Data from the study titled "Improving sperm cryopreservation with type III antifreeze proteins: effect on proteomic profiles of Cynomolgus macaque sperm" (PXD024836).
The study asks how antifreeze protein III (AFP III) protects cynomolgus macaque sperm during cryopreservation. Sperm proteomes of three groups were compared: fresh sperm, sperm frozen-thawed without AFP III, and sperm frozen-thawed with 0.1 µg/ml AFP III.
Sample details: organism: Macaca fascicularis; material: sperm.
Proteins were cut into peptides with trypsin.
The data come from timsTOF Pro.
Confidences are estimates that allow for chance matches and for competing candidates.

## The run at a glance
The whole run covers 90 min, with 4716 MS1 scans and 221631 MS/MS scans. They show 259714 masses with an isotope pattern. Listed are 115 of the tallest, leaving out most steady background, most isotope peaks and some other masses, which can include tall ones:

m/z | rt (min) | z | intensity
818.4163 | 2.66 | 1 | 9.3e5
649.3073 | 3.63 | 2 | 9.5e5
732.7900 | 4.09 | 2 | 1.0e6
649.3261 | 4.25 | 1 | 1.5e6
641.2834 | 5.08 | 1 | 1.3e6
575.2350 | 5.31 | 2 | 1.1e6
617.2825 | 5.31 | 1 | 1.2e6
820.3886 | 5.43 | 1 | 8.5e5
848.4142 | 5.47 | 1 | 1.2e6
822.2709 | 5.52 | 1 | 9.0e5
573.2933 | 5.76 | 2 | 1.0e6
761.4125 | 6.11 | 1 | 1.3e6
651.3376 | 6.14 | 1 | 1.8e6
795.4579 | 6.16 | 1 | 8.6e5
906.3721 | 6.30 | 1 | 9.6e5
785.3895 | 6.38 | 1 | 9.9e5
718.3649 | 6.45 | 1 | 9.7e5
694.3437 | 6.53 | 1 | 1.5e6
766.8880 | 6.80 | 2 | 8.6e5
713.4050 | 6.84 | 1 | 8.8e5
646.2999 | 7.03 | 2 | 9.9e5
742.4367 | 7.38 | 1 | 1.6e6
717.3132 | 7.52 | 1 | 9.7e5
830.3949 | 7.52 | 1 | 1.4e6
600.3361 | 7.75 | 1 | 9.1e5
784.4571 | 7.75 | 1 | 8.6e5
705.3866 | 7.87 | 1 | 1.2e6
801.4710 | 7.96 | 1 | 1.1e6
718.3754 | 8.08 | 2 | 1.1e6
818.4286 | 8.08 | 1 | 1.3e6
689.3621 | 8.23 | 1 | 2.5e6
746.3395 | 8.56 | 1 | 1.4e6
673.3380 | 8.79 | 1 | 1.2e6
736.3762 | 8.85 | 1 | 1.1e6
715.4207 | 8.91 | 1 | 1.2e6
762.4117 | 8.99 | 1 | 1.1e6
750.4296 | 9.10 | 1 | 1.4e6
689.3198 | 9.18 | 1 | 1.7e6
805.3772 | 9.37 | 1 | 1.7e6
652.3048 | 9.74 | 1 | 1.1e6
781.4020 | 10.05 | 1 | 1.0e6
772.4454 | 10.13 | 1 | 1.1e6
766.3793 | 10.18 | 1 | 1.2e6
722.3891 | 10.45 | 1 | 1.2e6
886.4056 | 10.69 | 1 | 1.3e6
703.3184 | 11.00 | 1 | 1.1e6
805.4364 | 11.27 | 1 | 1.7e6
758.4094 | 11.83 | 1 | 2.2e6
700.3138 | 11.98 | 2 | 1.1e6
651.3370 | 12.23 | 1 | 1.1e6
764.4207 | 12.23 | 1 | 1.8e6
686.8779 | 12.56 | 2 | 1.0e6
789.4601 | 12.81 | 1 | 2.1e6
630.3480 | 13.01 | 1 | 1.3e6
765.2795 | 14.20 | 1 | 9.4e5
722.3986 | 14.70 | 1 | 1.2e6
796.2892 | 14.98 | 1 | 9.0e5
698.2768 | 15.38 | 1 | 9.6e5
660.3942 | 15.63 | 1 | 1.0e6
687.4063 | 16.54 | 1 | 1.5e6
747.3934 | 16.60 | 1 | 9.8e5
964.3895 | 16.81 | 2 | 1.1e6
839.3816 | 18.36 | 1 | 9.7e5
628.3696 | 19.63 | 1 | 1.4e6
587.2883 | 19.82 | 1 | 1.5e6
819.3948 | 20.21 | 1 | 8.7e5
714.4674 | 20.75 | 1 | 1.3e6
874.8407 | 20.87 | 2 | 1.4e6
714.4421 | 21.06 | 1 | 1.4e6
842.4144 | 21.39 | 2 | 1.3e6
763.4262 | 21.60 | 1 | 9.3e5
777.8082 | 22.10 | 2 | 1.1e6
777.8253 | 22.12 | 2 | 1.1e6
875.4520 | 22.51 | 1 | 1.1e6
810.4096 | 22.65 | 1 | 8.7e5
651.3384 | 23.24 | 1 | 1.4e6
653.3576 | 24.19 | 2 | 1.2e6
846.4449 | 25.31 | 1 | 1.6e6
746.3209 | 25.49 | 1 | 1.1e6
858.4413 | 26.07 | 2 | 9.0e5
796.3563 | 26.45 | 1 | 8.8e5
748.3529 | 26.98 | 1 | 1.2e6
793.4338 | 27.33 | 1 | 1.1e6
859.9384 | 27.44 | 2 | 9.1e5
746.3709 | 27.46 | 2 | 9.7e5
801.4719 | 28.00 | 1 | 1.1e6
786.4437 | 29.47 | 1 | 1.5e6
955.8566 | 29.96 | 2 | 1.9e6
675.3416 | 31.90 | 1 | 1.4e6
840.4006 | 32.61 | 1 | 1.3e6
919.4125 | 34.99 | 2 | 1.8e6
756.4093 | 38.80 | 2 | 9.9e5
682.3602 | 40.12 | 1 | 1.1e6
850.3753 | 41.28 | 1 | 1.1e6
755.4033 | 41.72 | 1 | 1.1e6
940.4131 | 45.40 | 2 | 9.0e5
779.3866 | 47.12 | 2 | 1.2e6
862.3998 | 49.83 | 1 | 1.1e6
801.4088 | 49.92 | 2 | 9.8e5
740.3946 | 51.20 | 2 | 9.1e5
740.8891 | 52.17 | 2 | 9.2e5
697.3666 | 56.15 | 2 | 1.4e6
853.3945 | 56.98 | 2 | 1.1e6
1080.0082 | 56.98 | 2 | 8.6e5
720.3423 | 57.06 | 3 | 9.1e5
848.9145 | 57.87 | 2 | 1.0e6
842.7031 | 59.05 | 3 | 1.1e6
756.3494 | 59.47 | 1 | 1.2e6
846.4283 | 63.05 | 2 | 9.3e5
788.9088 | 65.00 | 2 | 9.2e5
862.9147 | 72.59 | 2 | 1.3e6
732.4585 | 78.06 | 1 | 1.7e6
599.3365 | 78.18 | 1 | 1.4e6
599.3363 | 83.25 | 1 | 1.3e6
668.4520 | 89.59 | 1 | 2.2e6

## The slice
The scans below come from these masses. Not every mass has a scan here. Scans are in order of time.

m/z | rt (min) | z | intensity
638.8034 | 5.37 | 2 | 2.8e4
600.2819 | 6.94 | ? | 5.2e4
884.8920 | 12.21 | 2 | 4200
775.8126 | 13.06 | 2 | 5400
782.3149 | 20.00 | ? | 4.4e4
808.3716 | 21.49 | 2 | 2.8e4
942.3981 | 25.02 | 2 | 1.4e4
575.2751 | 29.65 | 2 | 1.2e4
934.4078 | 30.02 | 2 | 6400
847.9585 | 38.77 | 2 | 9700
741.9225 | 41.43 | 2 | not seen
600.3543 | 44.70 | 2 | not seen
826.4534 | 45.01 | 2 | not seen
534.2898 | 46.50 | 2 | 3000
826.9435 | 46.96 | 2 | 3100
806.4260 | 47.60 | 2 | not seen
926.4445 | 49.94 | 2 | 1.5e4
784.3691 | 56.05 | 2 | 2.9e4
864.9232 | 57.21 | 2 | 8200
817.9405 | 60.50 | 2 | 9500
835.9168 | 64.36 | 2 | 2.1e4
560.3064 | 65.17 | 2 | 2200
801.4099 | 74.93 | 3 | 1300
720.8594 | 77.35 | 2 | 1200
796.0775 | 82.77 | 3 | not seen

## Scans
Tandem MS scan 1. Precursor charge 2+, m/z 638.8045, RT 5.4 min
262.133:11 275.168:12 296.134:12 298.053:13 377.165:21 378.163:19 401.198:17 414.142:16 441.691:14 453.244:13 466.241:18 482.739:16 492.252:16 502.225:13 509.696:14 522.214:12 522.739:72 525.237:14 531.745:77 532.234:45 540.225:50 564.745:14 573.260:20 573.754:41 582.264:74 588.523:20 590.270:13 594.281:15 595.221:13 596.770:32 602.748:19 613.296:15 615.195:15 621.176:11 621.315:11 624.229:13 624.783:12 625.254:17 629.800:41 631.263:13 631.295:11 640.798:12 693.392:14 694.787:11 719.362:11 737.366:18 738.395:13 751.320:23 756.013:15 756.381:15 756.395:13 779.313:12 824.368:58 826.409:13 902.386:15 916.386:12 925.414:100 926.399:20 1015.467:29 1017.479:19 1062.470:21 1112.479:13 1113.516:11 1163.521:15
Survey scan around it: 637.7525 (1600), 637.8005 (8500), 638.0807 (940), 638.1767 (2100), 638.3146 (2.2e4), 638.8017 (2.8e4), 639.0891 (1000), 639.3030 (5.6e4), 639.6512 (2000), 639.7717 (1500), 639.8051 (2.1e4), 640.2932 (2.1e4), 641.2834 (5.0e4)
Best match: ITHTGQVYDDK - very high
Matched peaks: [(925.414, "y8"), (531.745, "y9^2+"), (582.264, "y10^2+"), (522.739, "y9-18^2+"), (824.368, "y7"), (540.225, "y4"), (629.800, "precursor-18^2+"), (573.754, "y10-17^2+"), (1015.467, "b9"), (377.165, "y3"), (1062.470, "y9"), (573.260, "y10-18^2+"), (378.163, "internal VYD"), (492.252, "b5-18"), (1163.521, "y10"), (1112.479, "b10-18"), (453.244, "b4"), (296.134, "internal HTG"), (522.214, "y4-18"), (262.133, "y2"), (719.362, "b7-18")]

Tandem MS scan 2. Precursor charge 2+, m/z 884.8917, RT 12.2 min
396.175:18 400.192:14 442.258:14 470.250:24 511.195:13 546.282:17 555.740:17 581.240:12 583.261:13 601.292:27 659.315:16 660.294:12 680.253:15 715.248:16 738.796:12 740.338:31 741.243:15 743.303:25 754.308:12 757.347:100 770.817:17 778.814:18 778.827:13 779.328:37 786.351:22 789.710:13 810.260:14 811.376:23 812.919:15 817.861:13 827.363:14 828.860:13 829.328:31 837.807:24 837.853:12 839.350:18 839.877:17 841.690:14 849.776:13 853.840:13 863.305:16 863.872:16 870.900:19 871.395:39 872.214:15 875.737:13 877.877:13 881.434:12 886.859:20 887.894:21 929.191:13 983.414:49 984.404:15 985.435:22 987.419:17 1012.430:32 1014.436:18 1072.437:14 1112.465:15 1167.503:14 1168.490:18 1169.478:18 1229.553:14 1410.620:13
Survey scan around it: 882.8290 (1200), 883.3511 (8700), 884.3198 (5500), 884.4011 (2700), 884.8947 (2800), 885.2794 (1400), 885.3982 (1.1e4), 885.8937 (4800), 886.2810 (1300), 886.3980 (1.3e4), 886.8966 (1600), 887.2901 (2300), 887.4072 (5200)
Best match: LVAGEMGQN[-17.0265]EPDQGGQR - very low
Matched peaks: [(757.347, "y7"), (983.414, "y9"), (1012.430, "b10"), (740.338, "y7-17"), (601.292, "b6"), (743.303, "y14^2+"), (470.250, "b5"), (1168.490, "y11"), (400.192, "y4-17"), (778.827, "y15^2+"), (660.294, "y6")]

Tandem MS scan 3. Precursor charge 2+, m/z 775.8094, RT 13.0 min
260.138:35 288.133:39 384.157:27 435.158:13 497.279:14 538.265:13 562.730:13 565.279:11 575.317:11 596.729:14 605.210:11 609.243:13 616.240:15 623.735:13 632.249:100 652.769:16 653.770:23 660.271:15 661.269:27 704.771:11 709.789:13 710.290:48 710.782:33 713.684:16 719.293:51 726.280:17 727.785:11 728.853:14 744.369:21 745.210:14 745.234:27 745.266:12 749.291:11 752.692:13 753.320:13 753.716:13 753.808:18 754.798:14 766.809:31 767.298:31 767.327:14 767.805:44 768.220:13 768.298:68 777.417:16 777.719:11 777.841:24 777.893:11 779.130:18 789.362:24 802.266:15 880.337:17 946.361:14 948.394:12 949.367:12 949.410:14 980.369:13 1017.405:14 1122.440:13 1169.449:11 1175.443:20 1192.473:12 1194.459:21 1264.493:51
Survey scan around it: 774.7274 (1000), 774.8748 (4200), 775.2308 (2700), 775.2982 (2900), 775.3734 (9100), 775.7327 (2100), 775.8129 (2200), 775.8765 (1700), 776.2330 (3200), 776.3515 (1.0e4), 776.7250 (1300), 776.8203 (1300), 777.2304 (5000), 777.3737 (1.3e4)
Best match: TWADEC[+57.0215]KFEHNN - very high
Matched peaks: [(632.249, "y10^2+"), (767.805, "precursor-17^2+ M+1"), (288.133, "b2"), (260.138, "a2"), (766.809, "precursor-18^2+"), (767.298, "precursor-17^2+"), (384.157, "y3"), (1175.443, "y9-17"), (652.769, "b10^2+"), (660.271, "y5"), (596.729, "y9^2+"), (709.789, "b11^2+"), (623.735, "y10-17^2+"), (745.266, "b6-18"), (948.394, "y7"), (1192.473, "y9")]

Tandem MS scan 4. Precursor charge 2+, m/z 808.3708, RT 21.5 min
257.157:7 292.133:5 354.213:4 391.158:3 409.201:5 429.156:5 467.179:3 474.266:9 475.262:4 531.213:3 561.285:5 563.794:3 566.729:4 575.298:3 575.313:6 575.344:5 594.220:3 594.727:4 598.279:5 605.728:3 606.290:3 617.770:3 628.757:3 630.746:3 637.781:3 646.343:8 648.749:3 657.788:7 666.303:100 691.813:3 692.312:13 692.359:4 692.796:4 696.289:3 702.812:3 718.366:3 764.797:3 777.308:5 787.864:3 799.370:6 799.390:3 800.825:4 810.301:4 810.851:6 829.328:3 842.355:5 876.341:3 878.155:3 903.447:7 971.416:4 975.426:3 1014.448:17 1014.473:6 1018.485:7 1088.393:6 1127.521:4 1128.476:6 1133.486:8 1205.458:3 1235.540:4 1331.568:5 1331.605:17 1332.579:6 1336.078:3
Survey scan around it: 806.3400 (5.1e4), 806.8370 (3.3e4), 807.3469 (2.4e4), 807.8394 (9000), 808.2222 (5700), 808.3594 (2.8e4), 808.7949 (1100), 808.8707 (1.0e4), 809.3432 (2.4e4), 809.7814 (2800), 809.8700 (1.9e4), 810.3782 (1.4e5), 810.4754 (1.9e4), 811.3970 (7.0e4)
Best match: GGGIPTDDEQATGLER - very high
Matched peaks: [(666.303, "y12^2+"), (1331.605, "y12"), (474.266, "y4"), (1133.486, "y10"), (646.343, "y6"), (657.788, "y12-17^2+"), (1018.485, "y9"), (903.447, "y8"), (575.313, "y5"), (799.370, "precursor-18^2+"), (842.355, "b9"), (429.156, "internal PTDD"), (598.279, "b7"), (617.770, "y11^2+")]

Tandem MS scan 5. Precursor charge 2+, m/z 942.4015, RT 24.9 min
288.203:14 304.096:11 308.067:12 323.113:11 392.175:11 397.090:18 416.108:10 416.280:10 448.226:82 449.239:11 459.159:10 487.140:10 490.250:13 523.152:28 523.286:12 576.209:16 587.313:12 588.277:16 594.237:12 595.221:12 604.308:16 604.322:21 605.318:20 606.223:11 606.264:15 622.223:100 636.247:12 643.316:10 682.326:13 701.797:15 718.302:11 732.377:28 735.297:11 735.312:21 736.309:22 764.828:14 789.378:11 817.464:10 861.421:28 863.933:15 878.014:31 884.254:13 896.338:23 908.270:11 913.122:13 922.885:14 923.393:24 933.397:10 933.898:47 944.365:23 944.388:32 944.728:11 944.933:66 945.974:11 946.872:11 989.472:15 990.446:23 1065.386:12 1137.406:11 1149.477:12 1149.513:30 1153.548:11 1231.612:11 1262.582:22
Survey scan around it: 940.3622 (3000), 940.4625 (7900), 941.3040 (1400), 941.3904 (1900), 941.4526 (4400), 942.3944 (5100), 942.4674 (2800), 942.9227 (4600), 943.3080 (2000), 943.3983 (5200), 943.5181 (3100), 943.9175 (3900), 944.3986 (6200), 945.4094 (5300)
Best match: M[+15.9949]C[+57.0215]SQVLC[+57.0215]QEQGVC[+57.0215]IR - very high
Matched peaks: [(622.223, "b5"), (448.226, "y3"), (933.898, "precursor-17^2+"), (1149.513, "y9"), (732.377, "y6"), (861.421, "y7"), (523.152, "b4"), (1262.582, "y10"), (604.322, "y5"), (735.312, "b6"), (989.472, "y8"), (288.203, "y2"), (594.237, "a5"), (308.067, "b2"), (718.302, "b6-17"), (933.397, "precursor-18^2+"), (459.159, "b4-64")]

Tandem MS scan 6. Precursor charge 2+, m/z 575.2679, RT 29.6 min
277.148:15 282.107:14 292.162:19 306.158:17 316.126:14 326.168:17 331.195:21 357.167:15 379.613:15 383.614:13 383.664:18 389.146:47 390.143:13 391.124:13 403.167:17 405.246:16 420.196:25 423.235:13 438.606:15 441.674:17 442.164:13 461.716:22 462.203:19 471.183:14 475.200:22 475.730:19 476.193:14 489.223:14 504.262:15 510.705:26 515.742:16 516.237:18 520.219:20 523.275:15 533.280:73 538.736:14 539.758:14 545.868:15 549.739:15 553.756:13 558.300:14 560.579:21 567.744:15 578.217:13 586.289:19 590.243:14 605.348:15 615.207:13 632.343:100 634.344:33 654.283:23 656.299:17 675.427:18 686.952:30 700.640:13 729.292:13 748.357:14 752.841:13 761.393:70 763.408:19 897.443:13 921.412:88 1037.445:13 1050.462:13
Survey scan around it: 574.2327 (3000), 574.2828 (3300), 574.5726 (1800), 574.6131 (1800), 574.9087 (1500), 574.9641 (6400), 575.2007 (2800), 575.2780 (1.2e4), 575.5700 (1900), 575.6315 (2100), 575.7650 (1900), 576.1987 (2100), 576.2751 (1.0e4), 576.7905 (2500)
Best match: VEC[+57.0215]EVINMR - very high
Matched peaks: [(632.343, "y5"), (921.412, "y7"), (533.280, "y4"), (761.393, "y6"), (389.146, "b3"), (420.196, "y3"), (403.167, "y3-17"), (306.158, "y2"), (1050.462, "y8")]

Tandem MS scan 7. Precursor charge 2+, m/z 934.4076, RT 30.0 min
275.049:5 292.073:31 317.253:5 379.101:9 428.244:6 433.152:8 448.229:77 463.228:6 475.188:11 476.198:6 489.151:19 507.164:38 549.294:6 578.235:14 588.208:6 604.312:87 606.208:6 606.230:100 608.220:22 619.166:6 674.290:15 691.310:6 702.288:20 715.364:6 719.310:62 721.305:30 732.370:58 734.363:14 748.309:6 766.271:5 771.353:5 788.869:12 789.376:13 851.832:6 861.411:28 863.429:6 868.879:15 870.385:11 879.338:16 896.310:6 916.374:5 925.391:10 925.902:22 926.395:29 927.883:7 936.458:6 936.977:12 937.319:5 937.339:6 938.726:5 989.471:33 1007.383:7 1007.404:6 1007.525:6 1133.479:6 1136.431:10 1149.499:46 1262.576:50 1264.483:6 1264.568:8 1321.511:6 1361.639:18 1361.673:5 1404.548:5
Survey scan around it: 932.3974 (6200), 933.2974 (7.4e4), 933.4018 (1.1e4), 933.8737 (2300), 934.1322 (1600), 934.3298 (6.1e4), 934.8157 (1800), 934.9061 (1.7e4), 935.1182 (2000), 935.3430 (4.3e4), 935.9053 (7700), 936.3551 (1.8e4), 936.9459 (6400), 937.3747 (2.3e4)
Against scan 5, the neutral mass is about 15.99 Da lighter. Shared peaks include that scan's y3, y5, y6, y7, y8, y9 and y10. Shifted by that mass: scan 5's b2 to 292.073, b4 to 507.164, b5 to 606.230, b6 to 719.310.
Best match: MC[+57.0215]SQVLC[+57.0215]QEQGVC[+57.0215]IR - very high
Matched peaks: [(606.230, "b5"), (604.312, "y5"), (448.229, "y3"), (719.310, "b6"), (732.370, "y6"), (1262.576, "y10"), (1149.499, "y9"), (507.164, "b4"), (989.471, "y8"), (292.073, "b2"), (861.411, "y7"), (925.902, "precursor-17^2+"), (702.288, "b6-17"), (489.151, "b4-18"), (1361.639, "y11"), (879.338, "b7"), (868.879, "y14^2+"), (578.235, "a5"), (789.376, "y13^2+ M+1"), (788.869, "y13^2+"), (475.188, "internal C[+57.0215]SQV"), (1136.431, "b9"), (925.391, "precursor-18^2+"), (379.101, "b3"), (1007.404, "b8"), (588.208, "b5-18"), (1321.511, "b11"), (1264.483, "b10"), (428.244, "internal SQVL")]

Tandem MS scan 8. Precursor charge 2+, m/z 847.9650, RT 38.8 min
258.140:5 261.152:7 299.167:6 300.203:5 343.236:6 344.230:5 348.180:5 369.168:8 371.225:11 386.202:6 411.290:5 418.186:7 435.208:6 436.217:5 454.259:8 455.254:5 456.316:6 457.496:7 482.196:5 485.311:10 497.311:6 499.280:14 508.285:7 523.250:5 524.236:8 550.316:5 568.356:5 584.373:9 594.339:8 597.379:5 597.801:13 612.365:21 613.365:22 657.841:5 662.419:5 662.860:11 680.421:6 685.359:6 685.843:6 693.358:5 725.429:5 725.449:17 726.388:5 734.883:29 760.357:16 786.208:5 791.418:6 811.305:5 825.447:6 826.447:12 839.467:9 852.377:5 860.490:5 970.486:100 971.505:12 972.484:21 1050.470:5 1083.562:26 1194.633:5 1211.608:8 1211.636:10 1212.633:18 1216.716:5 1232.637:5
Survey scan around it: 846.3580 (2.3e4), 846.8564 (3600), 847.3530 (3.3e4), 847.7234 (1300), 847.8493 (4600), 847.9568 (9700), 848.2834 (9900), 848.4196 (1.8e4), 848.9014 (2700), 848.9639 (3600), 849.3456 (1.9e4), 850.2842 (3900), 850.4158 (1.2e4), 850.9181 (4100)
Best match: LISGIQLPLTHSSSNK - very high
Matched peaks: [(970.486, "y9"), (734.883, "y14^2+"), (1083.562, "y10"), (612.365, "b6"), (725.449, "b7"), (760.357, "y7"), (597.801, "y11-17^2+"), (371.225, "b4"), (662.860, "y12^2+"), (1211.636, "y11"), (584.373, "a6"), (839.467, "precursor-17^2+"), (261.152, "y2"), (418.186, "y4-17"), (791.418, "y15^2+"), (299.167, "internal GIQ"), (386.202, "internal SGIQ"), (435.208, "y4"), (258.140, "internal ISG"), (348.180, "y3")]

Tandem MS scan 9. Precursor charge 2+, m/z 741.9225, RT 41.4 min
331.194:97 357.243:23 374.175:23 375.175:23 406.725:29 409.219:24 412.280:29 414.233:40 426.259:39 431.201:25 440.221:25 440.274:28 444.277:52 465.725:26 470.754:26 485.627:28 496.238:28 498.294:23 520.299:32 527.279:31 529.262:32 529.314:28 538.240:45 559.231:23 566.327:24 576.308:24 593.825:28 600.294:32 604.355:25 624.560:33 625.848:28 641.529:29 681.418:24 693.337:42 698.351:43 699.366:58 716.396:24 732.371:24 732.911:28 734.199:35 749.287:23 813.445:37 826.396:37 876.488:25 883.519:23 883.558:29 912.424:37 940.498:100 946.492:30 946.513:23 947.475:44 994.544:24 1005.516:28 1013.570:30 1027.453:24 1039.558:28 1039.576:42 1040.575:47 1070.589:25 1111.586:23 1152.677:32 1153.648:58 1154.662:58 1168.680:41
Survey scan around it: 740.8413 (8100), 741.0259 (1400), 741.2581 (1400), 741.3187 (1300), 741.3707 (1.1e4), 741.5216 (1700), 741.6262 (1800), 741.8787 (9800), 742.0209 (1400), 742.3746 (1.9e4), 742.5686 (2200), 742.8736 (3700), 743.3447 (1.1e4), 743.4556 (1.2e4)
Best match: KGEVDAVLQVLPSK - very high
Matched peaks: [(940.498, "b9"), (331.194, "y3"), (699.366, "b7"), (444.277, "y4"), (1040.575, "b10 M+1"), (1039.576, "b10"), (1168.680, "y11"), (414.233, "b4"), (1152.677, "b11"), (520.299, "b10^2+"), (529.262, "b5"), (600.294, "b6"), (406.725, "b8^2+"), (883.558, "y8"), (732.911, "precursor-18^2+"), (470.754, "b9^2+")]

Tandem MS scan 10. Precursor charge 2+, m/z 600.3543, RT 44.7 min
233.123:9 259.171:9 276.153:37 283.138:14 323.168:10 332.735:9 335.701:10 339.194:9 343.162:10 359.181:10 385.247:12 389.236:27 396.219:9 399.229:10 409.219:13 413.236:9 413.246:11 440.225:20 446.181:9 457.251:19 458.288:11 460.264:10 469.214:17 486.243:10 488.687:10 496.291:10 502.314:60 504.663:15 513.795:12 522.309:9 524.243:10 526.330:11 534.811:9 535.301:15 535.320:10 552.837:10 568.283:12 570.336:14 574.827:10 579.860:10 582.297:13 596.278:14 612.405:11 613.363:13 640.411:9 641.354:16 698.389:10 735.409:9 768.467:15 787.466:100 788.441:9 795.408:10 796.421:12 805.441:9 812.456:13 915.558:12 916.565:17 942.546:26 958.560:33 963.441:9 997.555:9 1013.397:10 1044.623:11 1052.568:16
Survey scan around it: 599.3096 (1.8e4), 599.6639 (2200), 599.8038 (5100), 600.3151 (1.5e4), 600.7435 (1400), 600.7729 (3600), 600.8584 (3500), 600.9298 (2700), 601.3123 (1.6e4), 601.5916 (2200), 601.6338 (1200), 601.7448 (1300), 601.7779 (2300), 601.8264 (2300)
Best match: IQK[+43.0058]WVILEK - low or [+43.0058]-IQKWVILEK - very low
Same sequence; the site is what is uncertain.
Matched peaks (best match): [(787.466, "y6"), (502.314, "y4"), (276.153, "y2"), (958.560, "y7"), (389.236, "y3"), (457.251, "internal K[+43.0058]WV"), (535.301, "y8-17^2+"), (570.336, "internal K[+43.0058]WVI"), (582.297, "b4-17"), (385.247, "a3"), (413.246, "b3"), (486.243, "internal QK[+43.0058]W"), (698.389, "b5"), (534.811, "y8-18^2+"), (396.219, "b3-17")]

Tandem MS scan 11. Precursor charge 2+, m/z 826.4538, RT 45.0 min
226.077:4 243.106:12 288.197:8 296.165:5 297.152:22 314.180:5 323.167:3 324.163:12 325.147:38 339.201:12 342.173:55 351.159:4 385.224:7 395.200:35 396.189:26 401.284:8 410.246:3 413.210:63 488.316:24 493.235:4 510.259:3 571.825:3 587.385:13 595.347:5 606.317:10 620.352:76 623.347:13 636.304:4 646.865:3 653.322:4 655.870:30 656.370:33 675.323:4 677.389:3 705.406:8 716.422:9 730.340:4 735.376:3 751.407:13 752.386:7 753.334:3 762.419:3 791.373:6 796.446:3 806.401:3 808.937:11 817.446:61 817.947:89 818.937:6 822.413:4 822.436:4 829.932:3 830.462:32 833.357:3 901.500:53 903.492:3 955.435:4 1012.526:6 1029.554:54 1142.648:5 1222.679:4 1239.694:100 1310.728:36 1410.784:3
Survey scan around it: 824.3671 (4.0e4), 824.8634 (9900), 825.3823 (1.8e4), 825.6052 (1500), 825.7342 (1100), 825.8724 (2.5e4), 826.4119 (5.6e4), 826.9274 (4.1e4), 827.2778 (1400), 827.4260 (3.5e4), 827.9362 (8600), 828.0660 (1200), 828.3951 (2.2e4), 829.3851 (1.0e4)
Best match: QNVAPLQANEVSILR - very high
Matched peaks: [(1239.694, "y11"), (817.947, "precursor-17^2+"), (620.352, "y11^2+"), (413.210, "b4"), (817.446, "precursor-18^2+"), (342.173, "b3"), (1029.554, "y9"), (901.500, "y8"), (325.147, "b3-17"), (1310.728, "y12"), (395.200, "b4-18"), (656.370, "y12^2+ M+1"), (830.462, "y7"), (655.870, "y12^2+"), (396.189, "b4-17"), (488.316, "y4"), (623.347, "b6"), (587.385, "y5"), (751.407, "b7"), (324.163, "b3-18"), (243.106, "b2"), (339.201, "internal PLQ"), (606.317, "b6-17"), (716.422, "y6"), (705.406, "y13^2+"), (288.197, "y2"), (401.284, "y3"), (1012.526, "y9-17"), (595.347, "a6"), (1142.648, "y10"), (314.180, "a3"), (653.322, "internal PLQANE"), (822.436, "b8"), (493.235, "b5-17"), (1222.679, "y11-17"), (226.077, "b2-17"), (510.259, "b5"), (571.825, "y10^2+"), (646.865, "y12-18^2+"), (762.419, "y14^2+")]

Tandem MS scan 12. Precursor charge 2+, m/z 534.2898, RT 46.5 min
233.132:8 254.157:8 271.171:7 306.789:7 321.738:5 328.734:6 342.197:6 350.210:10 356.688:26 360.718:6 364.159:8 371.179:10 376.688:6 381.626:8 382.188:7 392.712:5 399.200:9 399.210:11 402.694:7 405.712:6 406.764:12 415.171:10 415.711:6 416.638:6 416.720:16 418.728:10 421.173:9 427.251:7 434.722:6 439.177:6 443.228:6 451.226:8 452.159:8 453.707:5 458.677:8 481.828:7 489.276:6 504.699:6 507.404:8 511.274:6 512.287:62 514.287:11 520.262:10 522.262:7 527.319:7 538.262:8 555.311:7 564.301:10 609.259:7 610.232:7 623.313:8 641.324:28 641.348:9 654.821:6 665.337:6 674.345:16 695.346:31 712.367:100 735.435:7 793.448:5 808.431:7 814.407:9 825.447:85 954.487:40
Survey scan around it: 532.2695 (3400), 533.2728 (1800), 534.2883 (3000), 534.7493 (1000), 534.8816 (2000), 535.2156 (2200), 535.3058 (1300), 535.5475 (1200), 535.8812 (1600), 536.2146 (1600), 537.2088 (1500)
Best match: LELAEIHSR - very high
Matched peaks: [(712.367, "y6"), (825.447, "y7"), (512.287, "y4"), (954.487, "y8"), (695.346, "y6-17"), (641.324, "y5"), (356.688, "y6^2+"), (399.210, "y3"), (623.313, "y5-18"), (451.226, "internal AEIH"), (808.431, "y7-17"), (427.251, "b4"), (382.188, "y3-17")]

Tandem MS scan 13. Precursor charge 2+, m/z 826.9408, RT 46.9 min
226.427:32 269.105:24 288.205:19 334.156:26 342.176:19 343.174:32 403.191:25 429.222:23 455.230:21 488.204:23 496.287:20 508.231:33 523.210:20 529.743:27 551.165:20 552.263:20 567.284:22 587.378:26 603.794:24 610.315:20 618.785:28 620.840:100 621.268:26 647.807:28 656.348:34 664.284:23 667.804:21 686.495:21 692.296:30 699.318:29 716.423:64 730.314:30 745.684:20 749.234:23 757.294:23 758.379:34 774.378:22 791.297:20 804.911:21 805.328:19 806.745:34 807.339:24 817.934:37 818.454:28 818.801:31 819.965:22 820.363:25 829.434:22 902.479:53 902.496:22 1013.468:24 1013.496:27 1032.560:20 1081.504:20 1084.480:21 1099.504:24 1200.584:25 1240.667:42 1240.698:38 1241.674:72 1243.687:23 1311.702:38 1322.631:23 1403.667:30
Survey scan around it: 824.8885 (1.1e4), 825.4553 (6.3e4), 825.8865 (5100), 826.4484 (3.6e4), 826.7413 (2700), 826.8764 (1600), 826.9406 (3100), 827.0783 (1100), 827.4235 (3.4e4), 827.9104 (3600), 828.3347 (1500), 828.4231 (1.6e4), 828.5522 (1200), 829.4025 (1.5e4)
Best match: QNVAPLQAN[+0.9840]EVSILR - low
Matched peaks: [(620.840, "y11^2+"), (716.423, "y6"), (1311.702, "y12"), (1240.698, "y11"), (817.934, "precursor-18^2+"), (818.454, "precursor-17^2+"), (587.378, "y5"), (902.496, "y8"), (288.205, "y2"), (342.176, "b3")]

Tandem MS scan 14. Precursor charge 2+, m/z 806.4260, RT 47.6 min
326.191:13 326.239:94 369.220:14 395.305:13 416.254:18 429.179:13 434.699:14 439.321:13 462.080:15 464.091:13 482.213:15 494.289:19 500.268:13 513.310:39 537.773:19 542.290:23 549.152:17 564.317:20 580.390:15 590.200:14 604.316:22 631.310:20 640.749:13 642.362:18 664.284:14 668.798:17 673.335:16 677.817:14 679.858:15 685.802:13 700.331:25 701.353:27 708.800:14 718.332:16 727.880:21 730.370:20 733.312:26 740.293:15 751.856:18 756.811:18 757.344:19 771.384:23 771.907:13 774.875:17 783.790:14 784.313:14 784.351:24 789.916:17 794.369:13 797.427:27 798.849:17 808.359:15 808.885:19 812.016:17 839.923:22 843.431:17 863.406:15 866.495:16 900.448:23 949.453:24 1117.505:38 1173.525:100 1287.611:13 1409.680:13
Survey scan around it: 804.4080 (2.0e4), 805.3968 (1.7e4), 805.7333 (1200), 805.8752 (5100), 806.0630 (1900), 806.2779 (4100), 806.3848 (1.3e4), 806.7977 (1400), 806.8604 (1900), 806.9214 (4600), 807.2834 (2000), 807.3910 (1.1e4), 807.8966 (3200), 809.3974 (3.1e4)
Best match: LVLLGTDEEEPQLR - very high
Matched peaks: [(1173.525, "y10"), (326.239, "b3"), (513.310, "y4"), (797.427, "precursor-18^2+"), (771.384, "y6"), (900.448, "y7"), (642.362, "y5"), (416.254, "y3"), (439.321, "b4")]

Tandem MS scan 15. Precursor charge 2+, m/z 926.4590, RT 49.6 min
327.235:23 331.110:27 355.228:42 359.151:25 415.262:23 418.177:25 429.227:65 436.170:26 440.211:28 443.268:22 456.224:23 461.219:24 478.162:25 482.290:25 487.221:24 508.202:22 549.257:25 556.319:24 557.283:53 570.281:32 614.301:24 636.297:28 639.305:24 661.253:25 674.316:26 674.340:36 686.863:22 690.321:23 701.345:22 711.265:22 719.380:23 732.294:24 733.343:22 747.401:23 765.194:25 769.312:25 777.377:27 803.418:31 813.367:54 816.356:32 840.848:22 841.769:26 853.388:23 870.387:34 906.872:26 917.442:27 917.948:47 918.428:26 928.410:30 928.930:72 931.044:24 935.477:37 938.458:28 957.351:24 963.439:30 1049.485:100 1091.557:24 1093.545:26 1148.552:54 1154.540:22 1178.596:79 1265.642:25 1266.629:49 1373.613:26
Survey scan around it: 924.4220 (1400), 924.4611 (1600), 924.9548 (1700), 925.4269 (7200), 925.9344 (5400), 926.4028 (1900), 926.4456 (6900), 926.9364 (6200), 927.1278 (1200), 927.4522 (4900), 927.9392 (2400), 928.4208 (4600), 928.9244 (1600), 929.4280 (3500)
Best match: ILQSDFVSEDNMVNIK - low or SLVEASSSGVSVLSLC[+57.0215]EK - very low
More than one peptide fits the precursor and some of the fragments.
Matched peaks (best match): [(1049.485, "y9"), (813.367, "y14^2+"), (1148.552, "y10"), (557.283, "b5"), (917.948, "precursor-17^2+"), (355.228, "b3"), (803.418, "b7"), (917.442, "precursor-18^2+"), (639.305, "y11-18^2+"), (327.235, "a3"), (701.345, "y6-17")]

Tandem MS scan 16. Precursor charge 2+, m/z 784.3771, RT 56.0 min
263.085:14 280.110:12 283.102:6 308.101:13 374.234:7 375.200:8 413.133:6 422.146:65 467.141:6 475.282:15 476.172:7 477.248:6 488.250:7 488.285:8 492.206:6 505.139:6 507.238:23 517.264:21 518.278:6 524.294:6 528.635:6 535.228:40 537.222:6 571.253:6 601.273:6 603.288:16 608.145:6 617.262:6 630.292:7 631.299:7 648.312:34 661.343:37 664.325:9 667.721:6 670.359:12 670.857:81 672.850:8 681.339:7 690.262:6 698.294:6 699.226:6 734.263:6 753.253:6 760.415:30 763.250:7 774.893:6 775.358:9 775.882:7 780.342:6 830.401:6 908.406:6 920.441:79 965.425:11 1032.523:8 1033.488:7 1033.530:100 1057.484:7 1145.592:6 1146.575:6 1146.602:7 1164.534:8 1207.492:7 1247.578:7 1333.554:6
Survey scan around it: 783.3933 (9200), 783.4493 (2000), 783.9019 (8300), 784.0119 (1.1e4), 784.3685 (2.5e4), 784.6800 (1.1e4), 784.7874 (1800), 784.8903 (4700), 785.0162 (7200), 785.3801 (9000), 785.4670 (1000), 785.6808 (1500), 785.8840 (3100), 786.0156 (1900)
Best match: C[+57.0215]FNILC[+57.0215]VGETGIGK - high or C[+57.0215]FNILC[+57.0215]VGETGLGK - very low
Mass alone cannot separate the I and L versions.
Matched peaks (best match): [(1033.530, "y10"), (920.441, "y9"), (422.146, "b3"), (535.228, "b4"), (661.343, "y7"), (648.312, "b5"), (760.415, "y8"), (517.264, "y10^2+"), (475.282, "y5"), (308.101, "b2"), (280.110, "a2"), (775.358, "precursor-18^2+"), (488.285, "internal FNIL"), (375.200, "internal FNI"), (1146.602, "y11"), (374.234, "y4"), (630.292, "b5-18")]

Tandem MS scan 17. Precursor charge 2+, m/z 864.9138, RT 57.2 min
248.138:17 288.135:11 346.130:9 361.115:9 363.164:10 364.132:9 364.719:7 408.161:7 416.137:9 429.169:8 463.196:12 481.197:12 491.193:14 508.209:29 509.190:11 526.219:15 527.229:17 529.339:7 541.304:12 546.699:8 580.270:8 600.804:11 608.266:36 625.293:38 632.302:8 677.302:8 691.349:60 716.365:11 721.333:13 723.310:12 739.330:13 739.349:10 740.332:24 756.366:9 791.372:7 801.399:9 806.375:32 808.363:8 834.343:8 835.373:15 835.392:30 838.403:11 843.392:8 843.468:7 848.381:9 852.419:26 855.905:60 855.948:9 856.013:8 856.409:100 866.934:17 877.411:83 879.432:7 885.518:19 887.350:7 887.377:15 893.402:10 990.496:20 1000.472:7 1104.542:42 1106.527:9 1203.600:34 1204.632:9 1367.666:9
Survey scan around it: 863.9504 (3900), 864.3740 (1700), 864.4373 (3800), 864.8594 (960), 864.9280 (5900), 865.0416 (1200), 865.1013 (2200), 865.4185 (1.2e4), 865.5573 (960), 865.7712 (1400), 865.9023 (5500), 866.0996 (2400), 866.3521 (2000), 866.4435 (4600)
Best match: QFSYVNIADGMQSLR - very high
Matched peaks: [(856.409, "precursor-17^2+"), (877.411, "y8"), (691.349, "y6"), (855.905, "precursor-18^2+"), (1104.542, "y10"), (625.293, "b5"), (608.266, "b5-17"), (1203.600, "y11"), (806.375, "y7"), (835.392, "b7-17"), (508.209, "b4-18"), (852.419, "b7"), (990.496, "y9"), (248.138, "a2"), (526.219, "b4"), (739.330, "b6"), (721.333, "b6-18"), (363.164, "b3")]

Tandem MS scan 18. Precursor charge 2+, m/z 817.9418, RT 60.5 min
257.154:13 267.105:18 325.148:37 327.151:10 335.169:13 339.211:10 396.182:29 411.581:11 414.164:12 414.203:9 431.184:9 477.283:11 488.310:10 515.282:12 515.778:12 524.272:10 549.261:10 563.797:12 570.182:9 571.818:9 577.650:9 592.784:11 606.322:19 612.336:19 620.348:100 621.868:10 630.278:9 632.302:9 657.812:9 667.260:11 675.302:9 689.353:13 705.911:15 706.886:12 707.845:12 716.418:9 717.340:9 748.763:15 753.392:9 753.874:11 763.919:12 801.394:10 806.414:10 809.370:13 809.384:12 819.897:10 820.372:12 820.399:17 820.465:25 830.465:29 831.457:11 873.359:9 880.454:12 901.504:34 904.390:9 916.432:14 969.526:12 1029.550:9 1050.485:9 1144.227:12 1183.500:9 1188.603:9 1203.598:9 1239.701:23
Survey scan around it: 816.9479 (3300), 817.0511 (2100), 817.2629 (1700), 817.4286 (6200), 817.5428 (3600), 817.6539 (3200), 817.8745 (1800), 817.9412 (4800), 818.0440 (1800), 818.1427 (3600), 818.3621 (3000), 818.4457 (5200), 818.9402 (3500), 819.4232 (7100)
Against scan 11, the neutral mass is about 17.02 Da lighter. The peaks in common include scan 11's y4, y6, y7, y8, y9, y10^2+, y11 and y11^2+. Shifted by that mass: that scan's b3 to 325.148, b4 to 396.182, b6 to 606.322.
Best match: [-17.0265]-QNVAPLQANEVSILR - very high
Matched peaks: [(620.348, "y11^2+"), (325.148, "b3"), (901.504, "y8"), (396.182, "b4"), (830.465, "y7"), (1239.701, "y11"), (606.322, "b6"), (515.282, "y9^2+"), (488.310, "y4"), (716.418, "y6"), (571.818, "y10^2+"), (1029.550, "y9"), (717.340, "b7-17")]

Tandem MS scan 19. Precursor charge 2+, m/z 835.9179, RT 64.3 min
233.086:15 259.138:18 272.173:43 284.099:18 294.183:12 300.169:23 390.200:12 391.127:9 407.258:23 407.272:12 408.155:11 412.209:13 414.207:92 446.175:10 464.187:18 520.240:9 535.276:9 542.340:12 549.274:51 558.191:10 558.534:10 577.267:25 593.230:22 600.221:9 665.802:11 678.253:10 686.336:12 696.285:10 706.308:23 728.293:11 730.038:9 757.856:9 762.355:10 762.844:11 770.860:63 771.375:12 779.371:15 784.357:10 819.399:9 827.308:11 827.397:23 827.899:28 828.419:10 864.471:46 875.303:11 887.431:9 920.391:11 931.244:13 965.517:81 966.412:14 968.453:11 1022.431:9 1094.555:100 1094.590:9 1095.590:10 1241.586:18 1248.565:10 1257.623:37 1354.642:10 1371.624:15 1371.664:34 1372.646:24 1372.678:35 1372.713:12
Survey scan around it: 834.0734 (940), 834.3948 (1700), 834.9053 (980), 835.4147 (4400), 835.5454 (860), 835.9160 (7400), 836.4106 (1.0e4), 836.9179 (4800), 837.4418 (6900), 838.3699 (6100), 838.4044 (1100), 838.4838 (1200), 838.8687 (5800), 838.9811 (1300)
Best match: LWNYETNTLELFK - low or IWNYETNTLELFK - low
Mass alone cannot separate the I and L versions.
Matched peaks (best match): [(414.207, "b3"), (965.517, "y8"), (770.860, "y12-17^2+"), (549.274, "a4"), (864.471, "y7"), (272.173, "a2"), (1257.623, "y10"), (1372.678, "y11 M+1"), (1371.664, "y11"), (827.899, "precursor-17^2+ M+1"), (577.267, "b4"), (706.308, "b5"), (300.169, "b2"), (827.397, "precursor-17^2+"), (593.230, "internal WNYE"), (464.187, "internal WNY"), (779.371, "y12^2+"), (407.272, "y3"), (294.183, "y2"), (686.336, "y11^2+"), (390.200, "internal ELF"), (1354.642, "y11-17"), (1095.590, "y9 M+1"), (1094.590, "y9"), (1022.431, "b8")]

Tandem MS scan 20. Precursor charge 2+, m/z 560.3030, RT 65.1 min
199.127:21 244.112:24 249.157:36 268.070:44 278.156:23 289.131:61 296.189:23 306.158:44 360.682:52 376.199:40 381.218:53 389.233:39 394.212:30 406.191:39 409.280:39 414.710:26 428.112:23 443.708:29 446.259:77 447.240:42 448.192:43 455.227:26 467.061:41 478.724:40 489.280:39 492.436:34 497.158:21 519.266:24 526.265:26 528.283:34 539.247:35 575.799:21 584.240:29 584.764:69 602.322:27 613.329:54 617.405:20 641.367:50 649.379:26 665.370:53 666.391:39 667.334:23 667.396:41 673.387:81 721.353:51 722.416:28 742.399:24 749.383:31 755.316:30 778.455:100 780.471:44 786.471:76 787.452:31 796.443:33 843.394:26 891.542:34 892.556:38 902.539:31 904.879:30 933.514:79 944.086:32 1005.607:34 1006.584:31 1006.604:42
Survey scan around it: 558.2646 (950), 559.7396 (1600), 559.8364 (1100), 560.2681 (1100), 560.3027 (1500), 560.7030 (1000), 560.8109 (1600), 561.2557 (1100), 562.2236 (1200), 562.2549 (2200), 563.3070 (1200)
Best match: WFINIADIK - very low
Matched peaks: [(673.387, "y6"), (446.259, "y4"), (786.471, "y7"), (306.158, "a2"), (447.240, "b3"), (843.394, "b7-17")]

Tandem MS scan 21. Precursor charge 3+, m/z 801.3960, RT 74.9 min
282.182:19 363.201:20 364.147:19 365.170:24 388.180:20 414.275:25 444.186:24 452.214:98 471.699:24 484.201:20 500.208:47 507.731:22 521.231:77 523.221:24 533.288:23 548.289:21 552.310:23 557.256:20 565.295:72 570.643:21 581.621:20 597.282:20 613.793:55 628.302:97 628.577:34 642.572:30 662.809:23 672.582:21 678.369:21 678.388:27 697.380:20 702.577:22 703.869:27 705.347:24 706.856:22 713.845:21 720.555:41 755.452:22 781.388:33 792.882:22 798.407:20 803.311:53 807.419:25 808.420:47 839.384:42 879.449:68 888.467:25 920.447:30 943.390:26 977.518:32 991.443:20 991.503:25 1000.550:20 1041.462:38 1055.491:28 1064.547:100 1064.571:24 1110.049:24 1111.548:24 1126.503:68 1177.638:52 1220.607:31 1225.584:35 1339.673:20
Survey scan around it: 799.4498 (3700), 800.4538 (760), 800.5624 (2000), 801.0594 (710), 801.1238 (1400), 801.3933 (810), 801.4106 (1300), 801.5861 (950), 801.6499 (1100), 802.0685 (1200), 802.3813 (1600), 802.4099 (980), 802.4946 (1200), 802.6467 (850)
Best match: LAPASGMPTGENVISVAELISAM[+15.9949]K - high
Matched peaks: [(452.214, "y4"), (628.302, "b7"), (565.295, "y5"), (879.449, "y17-17^2+"), (1126.503, "b12"), (1177.638, "y11"), (1225.584, "b13"), (977.518, "y9"), (678.388, "y6"), (807.419, "y7"), (444.186, "internal PASGM"), (1064.571, "y10"), (282.182, "b3")]

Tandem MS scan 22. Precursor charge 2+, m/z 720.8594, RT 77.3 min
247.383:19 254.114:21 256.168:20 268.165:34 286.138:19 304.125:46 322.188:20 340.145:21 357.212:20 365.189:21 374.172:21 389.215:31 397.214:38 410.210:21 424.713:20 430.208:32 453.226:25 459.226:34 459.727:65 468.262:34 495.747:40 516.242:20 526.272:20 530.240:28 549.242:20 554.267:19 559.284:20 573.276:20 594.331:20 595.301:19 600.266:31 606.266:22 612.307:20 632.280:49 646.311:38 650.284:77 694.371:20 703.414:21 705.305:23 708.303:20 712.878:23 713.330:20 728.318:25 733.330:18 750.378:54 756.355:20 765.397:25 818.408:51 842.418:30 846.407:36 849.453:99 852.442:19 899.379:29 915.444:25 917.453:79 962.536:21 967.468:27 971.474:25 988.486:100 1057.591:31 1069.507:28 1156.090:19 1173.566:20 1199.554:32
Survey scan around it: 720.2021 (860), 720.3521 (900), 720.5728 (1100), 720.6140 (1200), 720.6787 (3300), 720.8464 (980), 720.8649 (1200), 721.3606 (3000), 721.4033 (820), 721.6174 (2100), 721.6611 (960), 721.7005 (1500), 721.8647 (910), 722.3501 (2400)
Best match: LFGATC[+57.0215]PVAALSSF - very high
Matched peaks: [(988.486, "b10"), (917.453, "b9"), (650.284, "b6"), (818.408, "a8"), (632.280, "b6-18"), (846.407, "b8"), (389.215, "b4"), (453.226, "y4"), (340.145, "y3"), (694.371, "y7"), (595.301, "y6")]

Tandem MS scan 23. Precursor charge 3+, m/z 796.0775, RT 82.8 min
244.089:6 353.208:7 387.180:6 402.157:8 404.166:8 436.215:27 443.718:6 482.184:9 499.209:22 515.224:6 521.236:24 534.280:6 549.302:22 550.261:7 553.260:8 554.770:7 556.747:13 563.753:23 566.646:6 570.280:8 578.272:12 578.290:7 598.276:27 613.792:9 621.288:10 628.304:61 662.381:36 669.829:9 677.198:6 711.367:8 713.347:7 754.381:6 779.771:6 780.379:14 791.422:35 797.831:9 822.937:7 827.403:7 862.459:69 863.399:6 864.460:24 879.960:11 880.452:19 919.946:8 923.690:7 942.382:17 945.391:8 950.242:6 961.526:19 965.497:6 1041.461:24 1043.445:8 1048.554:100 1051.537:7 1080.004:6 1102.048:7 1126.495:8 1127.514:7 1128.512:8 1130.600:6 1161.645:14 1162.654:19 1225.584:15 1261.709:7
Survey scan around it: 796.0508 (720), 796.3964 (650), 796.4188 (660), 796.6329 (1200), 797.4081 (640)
Relative to scan 21, the neutral mass is about 15.96 Da lighter. Recurring here: scan 21's b7, b12 and b13.
Best match: LAPASGMPTGENVISVAELISAMK - high
Matched peaks: [(1048.554, "y10"), (862.459, "y8"), (628.304, "b7"), (662.381, "y6"), (791.422, "y7"), (598.276, "internal PTGENV"), (436.215, "y4"), (549.302, "y5"), (499.209, "internal PTGEN"), (1162.654, "y11 M+1"), (961.526, "y9"), (1225.584, "b13"), (1161.645, "y11"), (879.960, "y17^2+"), (402.157, "internal TGEN"), (1126.495, "b12"), (353.208, "b4"), (244.089, "internal EN"), (387.180, "internal SVAE")]

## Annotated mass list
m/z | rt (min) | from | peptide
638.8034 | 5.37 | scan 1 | ITHTGQVYDDK
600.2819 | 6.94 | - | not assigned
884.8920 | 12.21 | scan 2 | LVAGEMGQN[-17.0265]EPDQGGQR (only a guess)
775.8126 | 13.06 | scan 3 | TWADEC[+57.0215]KFEHNN
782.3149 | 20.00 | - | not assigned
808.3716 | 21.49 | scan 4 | GGGIPTDDEQATGLER
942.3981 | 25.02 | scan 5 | M[+15.9949]C[+57.0215]SQVLC[+57.0215]QEQGVC[+57.0215]IR
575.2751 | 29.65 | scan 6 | VEC[+57.0215]EVINMR
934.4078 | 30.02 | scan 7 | MC[+57.0215]SQVLC[+57.0215]QEQGVC[+57.0215]IR
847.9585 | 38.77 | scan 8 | LISGIQLPLTHSSSNK
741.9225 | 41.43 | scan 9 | KGEVDAVLQVLPSK
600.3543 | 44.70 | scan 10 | IQK[+43.0058]WVILEK (site uncertain)
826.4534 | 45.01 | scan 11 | QNVAPLQANEVSILR
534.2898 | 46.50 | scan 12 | LELAEIHSR
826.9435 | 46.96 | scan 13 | QNVAPLQAN[+0.9840]EVSILR (only a guess)
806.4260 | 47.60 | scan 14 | LVLLGTDEEEPQLR
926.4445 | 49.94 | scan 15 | ILQSDFVSEDNMVNIK (uncertain)
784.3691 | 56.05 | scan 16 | C[+57.0215]FNILC[+57.0215]VGETGIGK
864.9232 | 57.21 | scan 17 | QFSYVNIADGMQSLR
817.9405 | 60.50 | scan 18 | [-17.0265]-QNVAPLQANEVSILR
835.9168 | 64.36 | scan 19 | LWNYETNTLELFK (I or L uncertain)
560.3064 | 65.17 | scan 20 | WFINIADIK (only a guess)
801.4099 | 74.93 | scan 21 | LAPASGMPTGENVISVAELISAM[+15.9949]K
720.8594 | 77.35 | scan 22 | LFGATC[+57.0215]PVAALSSF
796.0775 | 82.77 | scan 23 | LAPASGMPTGENVISVAELISAMK